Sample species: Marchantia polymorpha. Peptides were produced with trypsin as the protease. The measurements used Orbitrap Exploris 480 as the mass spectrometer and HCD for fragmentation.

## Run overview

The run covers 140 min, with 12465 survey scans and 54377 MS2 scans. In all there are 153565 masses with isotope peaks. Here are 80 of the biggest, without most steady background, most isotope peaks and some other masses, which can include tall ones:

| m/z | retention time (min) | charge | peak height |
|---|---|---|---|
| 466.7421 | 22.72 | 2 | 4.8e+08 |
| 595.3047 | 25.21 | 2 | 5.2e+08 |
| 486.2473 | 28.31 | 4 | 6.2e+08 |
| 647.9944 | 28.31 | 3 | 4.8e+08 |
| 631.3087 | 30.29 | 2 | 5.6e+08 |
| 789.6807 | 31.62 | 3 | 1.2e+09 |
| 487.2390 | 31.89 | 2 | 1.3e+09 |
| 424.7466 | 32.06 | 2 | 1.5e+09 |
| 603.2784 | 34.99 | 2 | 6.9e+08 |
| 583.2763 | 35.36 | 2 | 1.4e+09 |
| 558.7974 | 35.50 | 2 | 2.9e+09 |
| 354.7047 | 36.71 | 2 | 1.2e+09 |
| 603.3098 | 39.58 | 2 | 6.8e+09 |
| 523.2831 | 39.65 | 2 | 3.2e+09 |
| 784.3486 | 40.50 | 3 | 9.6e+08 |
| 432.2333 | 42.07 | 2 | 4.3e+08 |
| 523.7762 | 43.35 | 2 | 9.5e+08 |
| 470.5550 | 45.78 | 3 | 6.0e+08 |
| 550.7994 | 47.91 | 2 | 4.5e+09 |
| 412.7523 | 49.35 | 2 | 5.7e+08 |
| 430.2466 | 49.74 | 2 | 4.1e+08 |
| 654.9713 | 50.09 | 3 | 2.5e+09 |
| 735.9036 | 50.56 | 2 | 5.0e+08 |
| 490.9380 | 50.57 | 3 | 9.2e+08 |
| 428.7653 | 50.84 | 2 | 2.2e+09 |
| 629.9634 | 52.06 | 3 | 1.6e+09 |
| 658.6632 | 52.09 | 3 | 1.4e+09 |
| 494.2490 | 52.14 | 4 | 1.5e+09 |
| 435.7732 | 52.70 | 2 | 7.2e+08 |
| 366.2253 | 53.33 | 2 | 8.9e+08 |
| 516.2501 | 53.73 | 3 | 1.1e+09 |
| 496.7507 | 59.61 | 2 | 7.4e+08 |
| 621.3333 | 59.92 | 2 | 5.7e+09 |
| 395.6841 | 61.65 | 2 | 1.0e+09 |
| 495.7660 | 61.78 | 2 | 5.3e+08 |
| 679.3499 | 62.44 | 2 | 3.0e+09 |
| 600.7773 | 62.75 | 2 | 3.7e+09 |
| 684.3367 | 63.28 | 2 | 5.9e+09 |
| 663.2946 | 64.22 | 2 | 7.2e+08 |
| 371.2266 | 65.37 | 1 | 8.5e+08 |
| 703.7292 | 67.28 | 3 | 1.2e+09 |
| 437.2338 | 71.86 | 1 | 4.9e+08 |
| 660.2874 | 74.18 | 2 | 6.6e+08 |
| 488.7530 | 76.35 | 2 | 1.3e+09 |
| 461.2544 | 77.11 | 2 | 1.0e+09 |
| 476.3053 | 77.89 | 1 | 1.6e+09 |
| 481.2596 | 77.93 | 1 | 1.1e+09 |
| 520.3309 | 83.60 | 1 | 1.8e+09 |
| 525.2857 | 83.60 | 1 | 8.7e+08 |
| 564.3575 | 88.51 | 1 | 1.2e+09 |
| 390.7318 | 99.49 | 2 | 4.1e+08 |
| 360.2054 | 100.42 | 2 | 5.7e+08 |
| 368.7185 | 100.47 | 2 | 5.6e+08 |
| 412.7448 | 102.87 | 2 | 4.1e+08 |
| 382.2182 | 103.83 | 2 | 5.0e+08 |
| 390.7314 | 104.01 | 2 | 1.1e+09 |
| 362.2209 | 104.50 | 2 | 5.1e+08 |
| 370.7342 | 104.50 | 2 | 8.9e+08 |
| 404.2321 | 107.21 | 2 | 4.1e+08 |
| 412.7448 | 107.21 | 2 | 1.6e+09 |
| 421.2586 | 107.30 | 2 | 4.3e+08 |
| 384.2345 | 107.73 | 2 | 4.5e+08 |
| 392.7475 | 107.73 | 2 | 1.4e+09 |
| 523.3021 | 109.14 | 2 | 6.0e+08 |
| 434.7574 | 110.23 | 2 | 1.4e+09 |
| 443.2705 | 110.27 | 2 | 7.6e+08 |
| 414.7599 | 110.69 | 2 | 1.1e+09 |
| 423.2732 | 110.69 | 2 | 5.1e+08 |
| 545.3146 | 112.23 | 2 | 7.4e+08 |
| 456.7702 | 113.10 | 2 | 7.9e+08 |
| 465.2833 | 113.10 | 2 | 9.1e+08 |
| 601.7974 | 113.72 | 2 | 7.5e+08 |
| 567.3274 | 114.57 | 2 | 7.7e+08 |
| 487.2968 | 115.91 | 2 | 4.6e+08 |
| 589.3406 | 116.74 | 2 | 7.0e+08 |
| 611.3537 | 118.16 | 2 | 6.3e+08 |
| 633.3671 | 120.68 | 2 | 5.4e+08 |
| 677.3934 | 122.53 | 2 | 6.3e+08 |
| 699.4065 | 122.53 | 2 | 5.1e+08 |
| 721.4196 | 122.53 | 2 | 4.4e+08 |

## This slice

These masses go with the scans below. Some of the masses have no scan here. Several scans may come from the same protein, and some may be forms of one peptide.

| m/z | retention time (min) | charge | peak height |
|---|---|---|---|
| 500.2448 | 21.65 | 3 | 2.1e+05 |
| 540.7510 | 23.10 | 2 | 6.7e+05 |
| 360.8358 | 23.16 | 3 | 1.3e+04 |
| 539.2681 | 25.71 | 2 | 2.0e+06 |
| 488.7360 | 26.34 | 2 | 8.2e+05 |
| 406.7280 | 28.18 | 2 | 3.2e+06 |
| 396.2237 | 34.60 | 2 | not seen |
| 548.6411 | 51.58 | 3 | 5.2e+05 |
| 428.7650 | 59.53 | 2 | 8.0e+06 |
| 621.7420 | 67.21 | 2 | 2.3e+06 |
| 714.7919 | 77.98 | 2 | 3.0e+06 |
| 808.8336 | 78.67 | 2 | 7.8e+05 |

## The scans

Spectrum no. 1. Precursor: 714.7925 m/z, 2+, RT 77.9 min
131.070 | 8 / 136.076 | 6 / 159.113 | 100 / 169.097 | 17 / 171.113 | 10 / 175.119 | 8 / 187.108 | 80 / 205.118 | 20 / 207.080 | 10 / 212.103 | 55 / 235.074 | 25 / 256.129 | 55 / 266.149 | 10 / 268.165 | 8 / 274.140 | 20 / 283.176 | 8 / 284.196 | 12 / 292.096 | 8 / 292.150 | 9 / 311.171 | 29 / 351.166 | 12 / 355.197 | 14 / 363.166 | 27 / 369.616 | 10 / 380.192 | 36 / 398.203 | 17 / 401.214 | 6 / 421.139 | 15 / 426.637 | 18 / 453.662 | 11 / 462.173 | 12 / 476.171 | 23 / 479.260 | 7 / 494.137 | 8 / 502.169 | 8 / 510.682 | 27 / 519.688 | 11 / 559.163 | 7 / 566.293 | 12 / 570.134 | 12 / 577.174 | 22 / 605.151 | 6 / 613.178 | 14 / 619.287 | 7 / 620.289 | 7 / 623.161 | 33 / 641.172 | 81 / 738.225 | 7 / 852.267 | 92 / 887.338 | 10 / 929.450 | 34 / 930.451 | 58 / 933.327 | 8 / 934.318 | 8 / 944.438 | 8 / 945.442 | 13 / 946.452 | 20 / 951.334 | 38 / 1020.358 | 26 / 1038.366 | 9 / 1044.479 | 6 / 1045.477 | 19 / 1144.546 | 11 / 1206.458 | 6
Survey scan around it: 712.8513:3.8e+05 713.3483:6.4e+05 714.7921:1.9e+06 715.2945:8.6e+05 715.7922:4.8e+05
Assignment: M(+15.99)SGEC(+45.99)APNVSVSVS (0.99)
From: Keratin, type II cytoskeletal 1 (KRT1, P04264, Homo sapiens) (or a close relative), a common contaminant
Labelled peaks: {"852.27": "b(8)", "641.17": "b(6)", "187.11": "y(2)-H2O", "951.33": "b(9)", "623.16": "b(6)-H2O", "311.17": "internal PNV", "1020.36": "b(10)-H2O", "235.07": "b(2)", "577.17": "b(6)-CH4SO", "274.14": "y(3)-H2O", "205.12": "y(2)", "398.20": "internal PNVS", "421.14": "b(4)", "613.18": "a(6)", "570.13": "b(5)", "207.08": "a(2)", "887.34": "b(9)-CH4SO", "1038.37": "b(10)", "292.15": "y(3)", "292.10": "b(3)", "933.33": "b(9)-H2O", "738.23": "b(7)", "1206.46": "b(12)-H2O"}

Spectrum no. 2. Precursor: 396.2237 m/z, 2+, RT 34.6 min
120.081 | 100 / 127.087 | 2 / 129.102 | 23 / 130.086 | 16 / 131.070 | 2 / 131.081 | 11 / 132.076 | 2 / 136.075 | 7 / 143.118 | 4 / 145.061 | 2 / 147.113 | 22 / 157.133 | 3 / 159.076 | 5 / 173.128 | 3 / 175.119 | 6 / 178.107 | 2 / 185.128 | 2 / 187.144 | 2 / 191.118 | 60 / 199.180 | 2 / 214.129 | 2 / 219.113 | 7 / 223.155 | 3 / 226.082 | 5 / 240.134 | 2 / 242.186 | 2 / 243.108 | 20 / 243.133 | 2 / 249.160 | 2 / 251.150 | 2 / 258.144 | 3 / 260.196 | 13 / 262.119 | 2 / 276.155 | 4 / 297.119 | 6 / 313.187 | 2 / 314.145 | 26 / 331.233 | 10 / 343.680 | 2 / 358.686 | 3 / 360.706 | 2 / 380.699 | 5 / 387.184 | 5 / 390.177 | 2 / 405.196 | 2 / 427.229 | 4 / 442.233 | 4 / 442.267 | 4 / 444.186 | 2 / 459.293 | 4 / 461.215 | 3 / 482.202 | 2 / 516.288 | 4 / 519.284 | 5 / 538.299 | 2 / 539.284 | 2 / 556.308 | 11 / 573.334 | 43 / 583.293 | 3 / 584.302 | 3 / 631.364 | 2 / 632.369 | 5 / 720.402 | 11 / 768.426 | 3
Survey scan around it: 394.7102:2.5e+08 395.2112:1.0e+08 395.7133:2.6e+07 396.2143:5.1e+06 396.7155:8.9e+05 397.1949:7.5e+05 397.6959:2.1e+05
Assignment: AFNQALK (0.99)
From: Clp R domain-containing protein (AXG93_4368s1120, A0A176VZ33)
Labelled peaks: {"120.08": "imm(F)", "191.12": "a(2)", "573.33": "y(5)", "314.15": "internal NQA", "129.10": "y(1)-H2O", "147.11": "y(1)", "243.11": "internal NQ", "130.09": "y(1)-NH3", "260.20": "y(2)", "556.31": "y(5)-NH3", "720.40": "y(6)", "331.23": "y(3)", "219.11": "b(2)", "459.29": "y(4)", "442.27": "y(4)-NH3", "427.23": "internal NQAL", "157.13": "internal AL-CO", "461.22": "b(4)", "390.18": "internal FNQ", "242.19": "y(2)-H2O", "444.19": "b(4)-NH3", "185.13": "internal AL", "262.12": "internal FN", "360.71": "y(6)++", "313.19": "internal QAL"}

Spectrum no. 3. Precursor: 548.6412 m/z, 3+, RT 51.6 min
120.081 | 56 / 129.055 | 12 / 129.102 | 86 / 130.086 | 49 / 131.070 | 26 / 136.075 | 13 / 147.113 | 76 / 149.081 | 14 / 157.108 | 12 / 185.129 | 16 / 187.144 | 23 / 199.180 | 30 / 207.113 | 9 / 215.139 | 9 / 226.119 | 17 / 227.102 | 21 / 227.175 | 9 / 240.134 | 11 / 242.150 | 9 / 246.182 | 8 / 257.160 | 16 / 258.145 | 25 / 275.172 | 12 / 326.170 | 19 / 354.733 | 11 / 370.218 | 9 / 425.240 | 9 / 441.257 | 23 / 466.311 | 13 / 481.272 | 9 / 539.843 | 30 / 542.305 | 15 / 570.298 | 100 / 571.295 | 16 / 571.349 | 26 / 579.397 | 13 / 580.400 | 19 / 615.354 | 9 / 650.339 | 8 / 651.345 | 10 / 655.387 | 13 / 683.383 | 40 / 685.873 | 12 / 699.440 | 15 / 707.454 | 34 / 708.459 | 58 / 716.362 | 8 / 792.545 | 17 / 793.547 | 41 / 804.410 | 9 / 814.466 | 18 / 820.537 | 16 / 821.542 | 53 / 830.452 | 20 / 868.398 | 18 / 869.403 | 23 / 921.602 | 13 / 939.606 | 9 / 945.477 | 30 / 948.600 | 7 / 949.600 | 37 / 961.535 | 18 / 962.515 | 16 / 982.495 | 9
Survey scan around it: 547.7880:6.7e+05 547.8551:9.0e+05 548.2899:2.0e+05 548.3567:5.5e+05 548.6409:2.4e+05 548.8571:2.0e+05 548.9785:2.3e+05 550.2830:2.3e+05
Assignment: RAAAAEIFDKPEVVK (0.99)
From: Glutamine synthetase (AXG93_1052s1080, A0A176VVX0)
Labelled peaks: {"570.30": "b(6)", "129.10": "y(1)-H2O", "147.11": "y(1)", "120.08": "imm(F)", "130.09": "y(1)-NH3", "683.38": "b(7)", "945.48": "b(9)", "571.35": "y(5)", "441.26": "b(5)", "830.45": "b(8)", "326.17": "internal PEV", "961.54": "y(8)", "814.47": "y(7)", "542.31": "a(6)", "699.44": "y(6)", "655.39": "a(7)", "370.22": "b(4)", "425.24": "internal PEVV", "481.27": "y(8)++", "650.34": "b(12)++", "246.18": "y(2)"}
Likely interfering peptide: RPLVLQLQK [z=2] - y(2) 275.17, b(4) 466.31, b(5) 579.40, b(6) 707.45, b(7) 820.54, b(8) 948.60

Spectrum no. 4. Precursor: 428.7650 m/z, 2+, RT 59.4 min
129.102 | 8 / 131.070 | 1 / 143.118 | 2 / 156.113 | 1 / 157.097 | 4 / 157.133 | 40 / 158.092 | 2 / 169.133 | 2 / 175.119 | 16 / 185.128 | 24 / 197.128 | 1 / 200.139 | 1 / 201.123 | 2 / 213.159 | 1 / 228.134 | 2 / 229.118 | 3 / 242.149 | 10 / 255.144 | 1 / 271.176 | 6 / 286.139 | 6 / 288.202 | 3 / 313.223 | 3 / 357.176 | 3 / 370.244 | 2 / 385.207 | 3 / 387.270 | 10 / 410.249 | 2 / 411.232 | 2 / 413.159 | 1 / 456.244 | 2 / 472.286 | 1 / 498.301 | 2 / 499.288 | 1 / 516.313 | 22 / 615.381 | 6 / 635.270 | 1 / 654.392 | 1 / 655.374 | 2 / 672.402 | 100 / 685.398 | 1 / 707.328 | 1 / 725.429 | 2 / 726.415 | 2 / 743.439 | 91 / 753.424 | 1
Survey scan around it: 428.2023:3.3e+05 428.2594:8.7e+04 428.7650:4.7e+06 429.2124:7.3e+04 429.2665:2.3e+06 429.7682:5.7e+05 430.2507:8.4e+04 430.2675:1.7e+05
Assignment: IAGVEVLR (0.99)
From: Uncharacterized protein (AXG93_1409s1230, A0A176WKT2)
Labelled peaks: {"672.40": "y(6)", "743.44": "y(7)", "157.13": "a(2)", "185.13": "b(2)", "516.31": "y(4)", "175.12": "y(1)", "387.27": "y(3)", "242.15": "b(3)", "129.10": "internal GV-CO", "271.18": "y(2)-NH3", "286.14": "internal GVE", "615.38": "y(5)", "157.10": "internal GV", "385.21": "internal GVEV", "288.20": "y(2)", "357.18": "internal AGVE", "229.12": "internal VE", "370.24": "y(3)-NH3", "498.30": "y(4)-H2O", "158.09": "y(1)-NH3", "725.43": "y(7)-H2O", "228.13": "internal AGV", "655.37": "y(6)-NH3", "201.12": "internal VE-CO", "726.42": "y(7)-NH3", "213.16": "internal VL", "654.39": "y(6)-H2O", "499.29": "y(4)-NH3"}

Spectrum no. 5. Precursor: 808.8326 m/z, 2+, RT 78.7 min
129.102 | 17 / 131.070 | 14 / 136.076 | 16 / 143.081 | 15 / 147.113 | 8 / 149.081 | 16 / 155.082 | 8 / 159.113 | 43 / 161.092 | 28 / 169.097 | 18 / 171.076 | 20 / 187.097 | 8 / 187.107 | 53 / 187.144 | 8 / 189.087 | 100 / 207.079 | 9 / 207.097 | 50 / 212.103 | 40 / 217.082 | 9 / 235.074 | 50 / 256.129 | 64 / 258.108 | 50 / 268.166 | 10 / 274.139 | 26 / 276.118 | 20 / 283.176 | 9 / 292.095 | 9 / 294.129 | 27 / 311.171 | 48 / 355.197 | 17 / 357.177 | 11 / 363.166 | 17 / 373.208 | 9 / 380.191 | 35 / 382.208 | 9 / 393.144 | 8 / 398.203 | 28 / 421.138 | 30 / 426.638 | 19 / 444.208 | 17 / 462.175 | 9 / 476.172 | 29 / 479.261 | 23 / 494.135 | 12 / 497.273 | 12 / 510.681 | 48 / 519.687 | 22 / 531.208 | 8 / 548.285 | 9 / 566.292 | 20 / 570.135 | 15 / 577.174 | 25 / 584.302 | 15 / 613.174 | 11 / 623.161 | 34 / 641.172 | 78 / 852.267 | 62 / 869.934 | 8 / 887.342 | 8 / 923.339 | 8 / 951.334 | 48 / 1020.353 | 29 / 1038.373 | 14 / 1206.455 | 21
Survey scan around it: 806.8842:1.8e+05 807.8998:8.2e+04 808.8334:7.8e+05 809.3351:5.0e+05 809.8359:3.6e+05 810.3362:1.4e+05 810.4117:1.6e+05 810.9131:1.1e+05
Relative to scan 1, the neutral mass is about 188.08 Da heavier. Shared peaks include that scan's b(2), b(3), b(4), b(5), b(6), b(8), b(9) and b(10).
Assignment: M(+15.99)SGEC(+45.99)APNVSVSVSTS (0.99)
From: Keratin, type II cytoskeletal 1 (KRT1, P04264, Homo sapiens) (or a close relative), a common contaminant
Labelled peaks: {"189.09": "y(2)-H2O", "641.17": "b(6)", "256.13": "internal SVS-H2O", "852.27": "b(8)", "235.07": "b(2)", "207.10": "y(2)", "951.33": "b(9)", "311.17": "internal PNV", "623.16": "b(6)-H2O", "421.14": "b(4)", "1020.35": "b(10)-H2O", "398.20": "internal PNVS", "294.13": "y(3)", "274.14": "internal SVS", "577.17": "b(6)-CH4SO", "1206.46": "b(12)-H2O", "171.08": "b(2)-CH4SO", "276.12": "y(3)-H2O", "570.14": "b(5)", "584.30": "internal PNVSVS", "1038.37": "b(10)", "497.27": "internal PNVSV", "613.17": "a(6)", "382.21": "internal APNV", "373.21": "internal VSVS", "292.10": "b(3)", "207.08": "a(2)", "887.34": "b(9)-CH4SO", "923.34": "a(9)", "393.14": "a(4)"}

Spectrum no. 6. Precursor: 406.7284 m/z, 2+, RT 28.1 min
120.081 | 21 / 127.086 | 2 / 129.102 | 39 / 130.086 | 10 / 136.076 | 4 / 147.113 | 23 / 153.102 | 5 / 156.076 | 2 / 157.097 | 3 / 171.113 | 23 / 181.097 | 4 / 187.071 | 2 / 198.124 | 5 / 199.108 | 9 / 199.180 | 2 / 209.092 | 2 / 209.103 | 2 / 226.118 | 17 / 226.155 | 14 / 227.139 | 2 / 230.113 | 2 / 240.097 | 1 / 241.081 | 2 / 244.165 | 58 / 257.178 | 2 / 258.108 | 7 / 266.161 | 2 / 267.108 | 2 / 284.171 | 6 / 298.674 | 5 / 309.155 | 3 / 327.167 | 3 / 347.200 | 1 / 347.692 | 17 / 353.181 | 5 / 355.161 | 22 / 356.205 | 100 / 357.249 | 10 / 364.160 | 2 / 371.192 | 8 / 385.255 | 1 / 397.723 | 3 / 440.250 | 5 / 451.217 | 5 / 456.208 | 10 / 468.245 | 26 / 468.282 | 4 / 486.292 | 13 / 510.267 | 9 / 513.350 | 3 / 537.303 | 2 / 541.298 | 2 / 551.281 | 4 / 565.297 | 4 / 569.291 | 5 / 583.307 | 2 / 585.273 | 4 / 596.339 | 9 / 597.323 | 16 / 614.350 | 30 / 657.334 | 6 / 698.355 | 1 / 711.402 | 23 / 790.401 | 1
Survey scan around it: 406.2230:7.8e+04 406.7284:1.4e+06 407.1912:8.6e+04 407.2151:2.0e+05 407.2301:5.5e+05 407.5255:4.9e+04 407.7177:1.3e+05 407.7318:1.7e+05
Assignment: TPQELPK (0.99)
From: Glutamine synthetase (AXG93_1052s1080, A0A176VVX0)
Labelled peaks: {"356.21": "y(6)++", "244.17": "y(2)", "129.10": "y(1)-H2O", "614.35": "y(5)", "468.25": "internal PQEL", "147.11": "y(1)", "711.40": "y(6)", "171.11": "a(2)", "355.16": "internal PQE", "226.12": "internal PQ", "347.69": "y(6)-NH3++", "597.32": "y(5)-NH3", "226.16": "y(2)-H2O", "486.29": "y(4)", "357.25": "y(3)", "456.21": "b(4)", "130.09": "y(1)-NH3", "199.11": "b(2)", "596.34": "y(5)-H2O", "371.19": "internal QEL", "258.11": "internal QE", "353.18": "internal QEL-H2O", "298.67": "y(5)-H2O++", "198.12": "internal PQ-CO", "569.29": "b(5)", "565.30": "internal PQELP", "551.28": "b(5)-H2O", "181.10": "b(2)-H2O", "468.28": "y(4)-H2O", "327.17": "b(3)", "397.72": "parent-H2O++", "309.16": "b(3)-H2O", "541.30": "a(5)", "227.14": "y(2)-NH3", "230.11": "internal QE-CO", "347.20": "y(6)-H2O++", "240.10": "internal QE-H2O"}

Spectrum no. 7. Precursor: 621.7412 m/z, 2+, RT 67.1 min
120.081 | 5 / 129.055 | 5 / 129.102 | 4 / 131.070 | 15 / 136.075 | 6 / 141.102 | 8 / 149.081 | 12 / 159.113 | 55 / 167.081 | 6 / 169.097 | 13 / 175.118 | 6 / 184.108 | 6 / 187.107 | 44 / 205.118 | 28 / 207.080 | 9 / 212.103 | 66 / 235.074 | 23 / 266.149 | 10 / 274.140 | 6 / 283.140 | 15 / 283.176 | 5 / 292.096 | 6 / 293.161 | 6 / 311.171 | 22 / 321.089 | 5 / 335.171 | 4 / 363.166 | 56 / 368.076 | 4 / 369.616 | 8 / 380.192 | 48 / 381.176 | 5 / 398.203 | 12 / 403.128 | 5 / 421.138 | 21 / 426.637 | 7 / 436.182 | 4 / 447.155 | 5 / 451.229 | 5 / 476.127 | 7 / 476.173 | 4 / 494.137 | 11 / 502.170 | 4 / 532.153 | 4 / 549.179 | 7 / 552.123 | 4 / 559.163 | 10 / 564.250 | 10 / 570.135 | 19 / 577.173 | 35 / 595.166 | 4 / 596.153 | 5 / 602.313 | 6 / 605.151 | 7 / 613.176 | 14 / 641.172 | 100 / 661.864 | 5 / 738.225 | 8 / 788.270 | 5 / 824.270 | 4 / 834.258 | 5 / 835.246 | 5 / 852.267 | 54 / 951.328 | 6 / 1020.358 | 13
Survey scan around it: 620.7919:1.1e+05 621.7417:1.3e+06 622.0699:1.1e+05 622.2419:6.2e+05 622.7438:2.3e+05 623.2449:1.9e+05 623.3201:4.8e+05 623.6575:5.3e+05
Relative to scan 1, the neutral mass is about 186.10 Da lighter. The peaks in common include that scan's b(3), b(4), b(5), b(6), b(7), b(8), b(9) and y(2).
Assignment: M(+15.99)SGEC(+45.99)APNVSVS (0.99)
From: Keratin, type II cytoskeletal 1 (KRT1, P04264, Homo sapiens) (or a close relative), a common contaminant
Labelled peaks: {"641.17": "b(6)", "852.27": "b(8)", "187.11": "y(2)-H2O", "577.17": "b(6)-CH4SO", "205.12": "y(2)", "235.07": "b(2)", "311.17": "internal PNV", "421.14": "b(4)", "570.14": "b(5)", "283.14": "internal APN", "613.18": "a(6)", "1020.36": "b(10)-H2O", "398.20": "internal PNVS", "207.08": "a(2)", "738.23": "b(7)", "292.10": "b(3)", "951.33": "b(9)", "274.14": "y(3)-H2O", "602.31": "y(6)", "403.13": "b(4)-H2O", "834.26": "b(8)-H2O", "835.25": "b(8)-NH3", "788.27": "b(8)-CH4SO", "824.27": "a(8)", "552.12": "b(5)-H2O"}

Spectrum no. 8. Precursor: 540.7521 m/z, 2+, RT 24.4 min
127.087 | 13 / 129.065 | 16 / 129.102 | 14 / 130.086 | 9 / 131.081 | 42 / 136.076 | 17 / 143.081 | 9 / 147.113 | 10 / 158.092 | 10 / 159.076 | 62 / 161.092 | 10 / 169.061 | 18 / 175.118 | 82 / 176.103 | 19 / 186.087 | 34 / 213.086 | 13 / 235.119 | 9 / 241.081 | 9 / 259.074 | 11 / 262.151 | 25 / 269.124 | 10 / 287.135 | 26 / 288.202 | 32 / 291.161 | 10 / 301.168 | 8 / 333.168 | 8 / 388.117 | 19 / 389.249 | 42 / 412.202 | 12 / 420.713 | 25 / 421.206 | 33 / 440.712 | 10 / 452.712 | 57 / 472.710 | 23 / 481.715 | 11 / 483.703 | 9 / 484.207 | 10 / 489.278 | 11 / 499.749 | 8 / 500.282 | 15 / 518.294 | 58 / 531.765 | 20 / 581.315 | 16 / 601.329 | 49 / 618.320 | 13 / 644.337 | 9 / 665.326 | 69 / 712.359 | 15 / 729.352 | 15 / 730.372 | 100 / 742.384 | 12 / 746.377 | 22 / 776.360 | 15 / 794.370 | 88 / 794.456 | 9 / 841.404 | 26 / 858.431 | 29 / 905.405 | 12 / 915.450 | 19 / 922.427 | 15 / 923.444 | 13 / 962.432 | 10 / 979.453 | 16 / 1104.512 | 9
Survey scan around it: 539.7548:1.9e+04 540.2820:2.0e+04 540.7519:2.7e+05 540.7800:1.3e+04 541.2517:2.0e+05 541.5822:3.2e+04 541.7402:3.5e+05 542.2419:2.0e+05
Assignment: TGQEM(+15.99)ETLR (0.99)
From: Uncharacterized protein (AXG93_104s1000, A0A176WR11)
Labelled peaks: {"730.37": "y(6)-CH4SO", "794.37": "y(6)", "175.12": "y(1)", "665.33": "y(5)", "159.08": "b(2)", "518.29": "y(4)", "452.71": "y(7)-H2O++", "601.33": "y(5)-CH4SO", "389.25": "y(3)", "131.08": "a(2)", "186.09": "internal GQ", "288.20": "y(2)", "858.43": "y(7)-CH4SO", "287.14": "b(3)", "915.45": "y(8)-CH4SO", "979.45": "y(8)", "922.43": "y(7)", "776.36": "y(6)-H2O", "500.28": "y(4)-H2O", "905.41": "y(7)-NH3", "481.72": "y(8)-NH3++", "158.09": "y(1)-NH3", "269.12": "b(3)-H2O", "962.43": "y(8)-NH3", "301.17": "y(5)-CH4SO++", "333.17": "y(5)++"}

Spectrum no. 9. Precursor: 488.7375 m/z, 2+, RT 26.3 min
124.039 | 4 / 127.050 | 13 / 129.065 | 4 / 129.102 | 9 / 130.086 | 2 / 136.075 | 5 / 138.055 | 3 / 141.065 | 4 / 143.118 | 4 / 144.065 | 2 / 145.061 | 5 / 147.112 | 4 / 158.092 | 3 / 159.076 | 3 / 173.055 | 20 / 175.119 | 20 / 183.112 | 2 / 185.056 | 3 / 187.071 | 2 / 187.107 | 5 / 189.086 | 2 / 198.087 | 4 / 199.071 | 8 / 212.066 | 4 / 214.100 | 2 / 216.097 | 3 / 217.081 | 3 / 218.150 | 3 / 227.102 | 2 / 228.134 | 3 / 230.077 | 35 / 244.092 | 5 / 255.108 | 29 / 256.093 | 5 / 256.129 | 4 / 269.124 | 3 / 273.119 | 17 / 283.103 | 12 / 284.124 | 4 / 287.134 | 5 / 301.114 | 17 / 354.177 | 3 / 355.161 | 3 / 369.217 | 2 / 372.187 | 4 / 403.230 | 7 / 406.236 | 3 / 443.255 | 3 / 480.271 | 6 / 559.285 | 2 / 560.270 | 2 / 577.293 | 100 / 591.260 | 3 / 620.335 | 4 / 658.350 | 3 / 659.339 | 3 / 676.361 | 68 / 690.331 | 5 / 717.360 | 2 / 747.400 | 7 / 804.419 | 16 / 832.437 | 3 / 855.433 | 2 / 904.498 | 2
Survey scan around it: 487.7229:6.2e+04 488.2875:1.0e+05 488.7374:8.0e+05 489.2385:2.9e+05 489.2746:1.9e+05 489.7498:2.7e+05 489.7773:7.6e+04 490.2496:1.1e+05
Assignment: GDGAVSSVER (0.99)
From: Clp R domain-containing protein (AXG93_4368s1120, A0A176VZ33)
Labelled peaks: {"577.29": "y(5)", "676.36": "y(6)", "230.08": "b(3)", "173.06": "b(2)", "175.12": "y(1)", "273.12": "a(4)", "301.11": "b(4)", "804.42": "y(8)", "283.10": "b(4)-H2O", "747.40": "y(7)", "403.23": "y(3)", "287.13": "y(2)-NH3", "145.06": "a(2)", "187.11": "internal VS", "244.09": "internal DGA", "212.07": "b(3)-H2O", "129.07": "internal GA", "158.09": "y(1)-NH3", "658.35": "y(6)-H2O", "228.13": "internal GAV", "659.34": "y(6)-NH3", "560.27": "y(5)-NH3", "559.29": "y(5)-H2O"}

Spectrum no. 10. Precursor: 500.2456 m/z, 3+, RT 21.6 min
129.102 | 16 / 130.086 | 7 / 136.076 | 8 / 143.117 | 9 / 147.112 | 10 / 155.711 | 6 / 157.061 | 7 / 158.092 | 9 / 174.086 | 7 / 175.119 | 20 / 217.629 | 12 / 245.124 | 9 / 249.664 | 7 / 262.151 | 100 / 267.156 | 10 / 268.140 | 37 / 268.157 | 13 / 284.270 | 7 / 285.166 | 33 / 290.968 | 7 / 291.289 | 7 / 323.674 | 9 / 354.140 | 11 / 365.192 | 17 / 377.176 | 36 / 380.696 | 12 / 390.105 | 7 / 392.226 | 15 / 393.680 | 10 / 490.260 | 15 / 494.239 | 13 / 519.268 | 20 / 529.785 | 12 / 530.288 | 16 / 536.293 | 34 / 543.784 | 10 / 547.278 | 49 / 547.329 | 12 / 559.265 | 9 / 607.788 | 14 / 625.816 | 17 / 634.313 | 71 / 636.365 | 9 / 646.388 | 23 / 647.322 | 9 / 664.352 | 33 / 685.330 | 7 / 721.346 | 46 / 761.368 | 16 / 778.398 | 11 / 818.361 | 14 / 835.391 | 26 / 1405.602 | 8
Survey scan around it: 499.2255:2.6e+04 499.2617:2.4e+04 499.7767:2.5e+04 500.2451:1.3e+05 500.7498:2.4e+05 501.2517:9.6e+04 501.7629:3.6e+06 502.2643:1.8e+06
Assignment: QRPPGQNSSGLDSR (0.90)
From: Uncharacterized protein (AXG93_104s1000, A0A176WR11)
Labelled peaks: {"262.15": "y(2)", "634.31": "y(6)", "547.28": "y(5)", "721.35": "y(7)", "268.14": "b(2)-NH3", "377.18": "y(3)", "536.29": "b(5)", "664.35": "b(6)", "285.17": "b(2)", "835.39": "y(8)", "175.12": "y(1)", "519.27": "b(5)-NH3", "365.19": "b(3)-NH3", "761.37": "b(7)-NH3", "490.26": "y(4)", "607.79": "y(12)++", "818.36": "y(8)-NH3", "380.70": "b(7)-H2O++", "778.40": "b(7)", "267.16": "b(2)-H2O", "323.67": "b(6)-H2O++", "158.09": "y(1)-NH3", "647.32": "b(6)-NH3", "245.12": "y(2)-NH3", "559.27": "y(11)++"}

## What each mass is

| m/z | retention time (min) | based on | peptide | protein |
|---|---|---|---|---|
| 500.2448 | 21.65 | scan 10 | QRPPGQNSSGLDSR | Uncharacterized protein (A0A176WR11) |
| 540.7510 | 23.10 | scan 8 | TGQEM(+15.99)ETLR | Uncharacterized protein (A0A176WR11) |
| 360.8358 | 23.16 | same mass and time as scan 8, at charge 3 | TGQEM(+15.99)ETLR | Uncharacterized protein (A0A176WR11) |
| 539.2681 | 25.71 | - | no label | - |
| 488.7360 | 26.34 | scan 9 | GDGAVSSVER | Clp R domain-containing protein (A0A176VZ33) |
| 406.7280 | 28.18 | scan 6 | TPQELPK | Glutamine synthetase (A0A176VVX0) |
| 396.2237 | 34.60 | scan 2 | AFNQALK | Clp R domain-containing protein (A0A176VZ33) |
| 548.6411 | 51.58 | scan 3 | RAAAAEIFDKPEVVK | Glutamine synthetase (A0A176VVX0) |
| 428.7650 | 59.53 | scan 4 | IAGVEVLR | Uncharacterized protein (A0A176WKT2) |
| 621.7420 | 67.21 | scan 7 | M(+15.99)SGEC(+45.99)APNVSVS | KRT1 of Homo sapiens (or a close relative), a contaminant |
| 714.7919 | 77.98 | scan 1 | M(+15.99)SGEC(+45.99)APNVSVSVS | KRT1 of Homo sapiens (or a close relative), a contaminant |
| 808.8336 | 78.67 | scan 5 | M(+15.99)SGEC(+45.99)APNVSVSVSTS | KRT1 of Homo sapiens (or a close relative), a contaminant |

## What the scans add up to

- Scans 1, 5 and 7: 3 peptides of Keratin, type II cytoskeletal 1 (KRT1, P04264, Homo sapiens), a common contaminant. These scans cover residues 493-508 of its 644 residues.
- Scans 2 and 9: 2 peptides of Clp R domain-containing protein (AXG93_4368s1120, A0A176VZ33). These scans cover residues 55-71 of its 913 residues.
- Scans 3 and 6: 2 peptides of Glutamine synthetase (AXG93_1052s1080, A0A176VVX0). These scans cover residues 47-53 and 108-122 of its 374 residues.
- Scans 8 and 10: 2 peptides of Uncharacterized protein (AXG93_104s1000, A0A176WR11). These scans cover residues 184-192 and 303-316 of its 362 residues.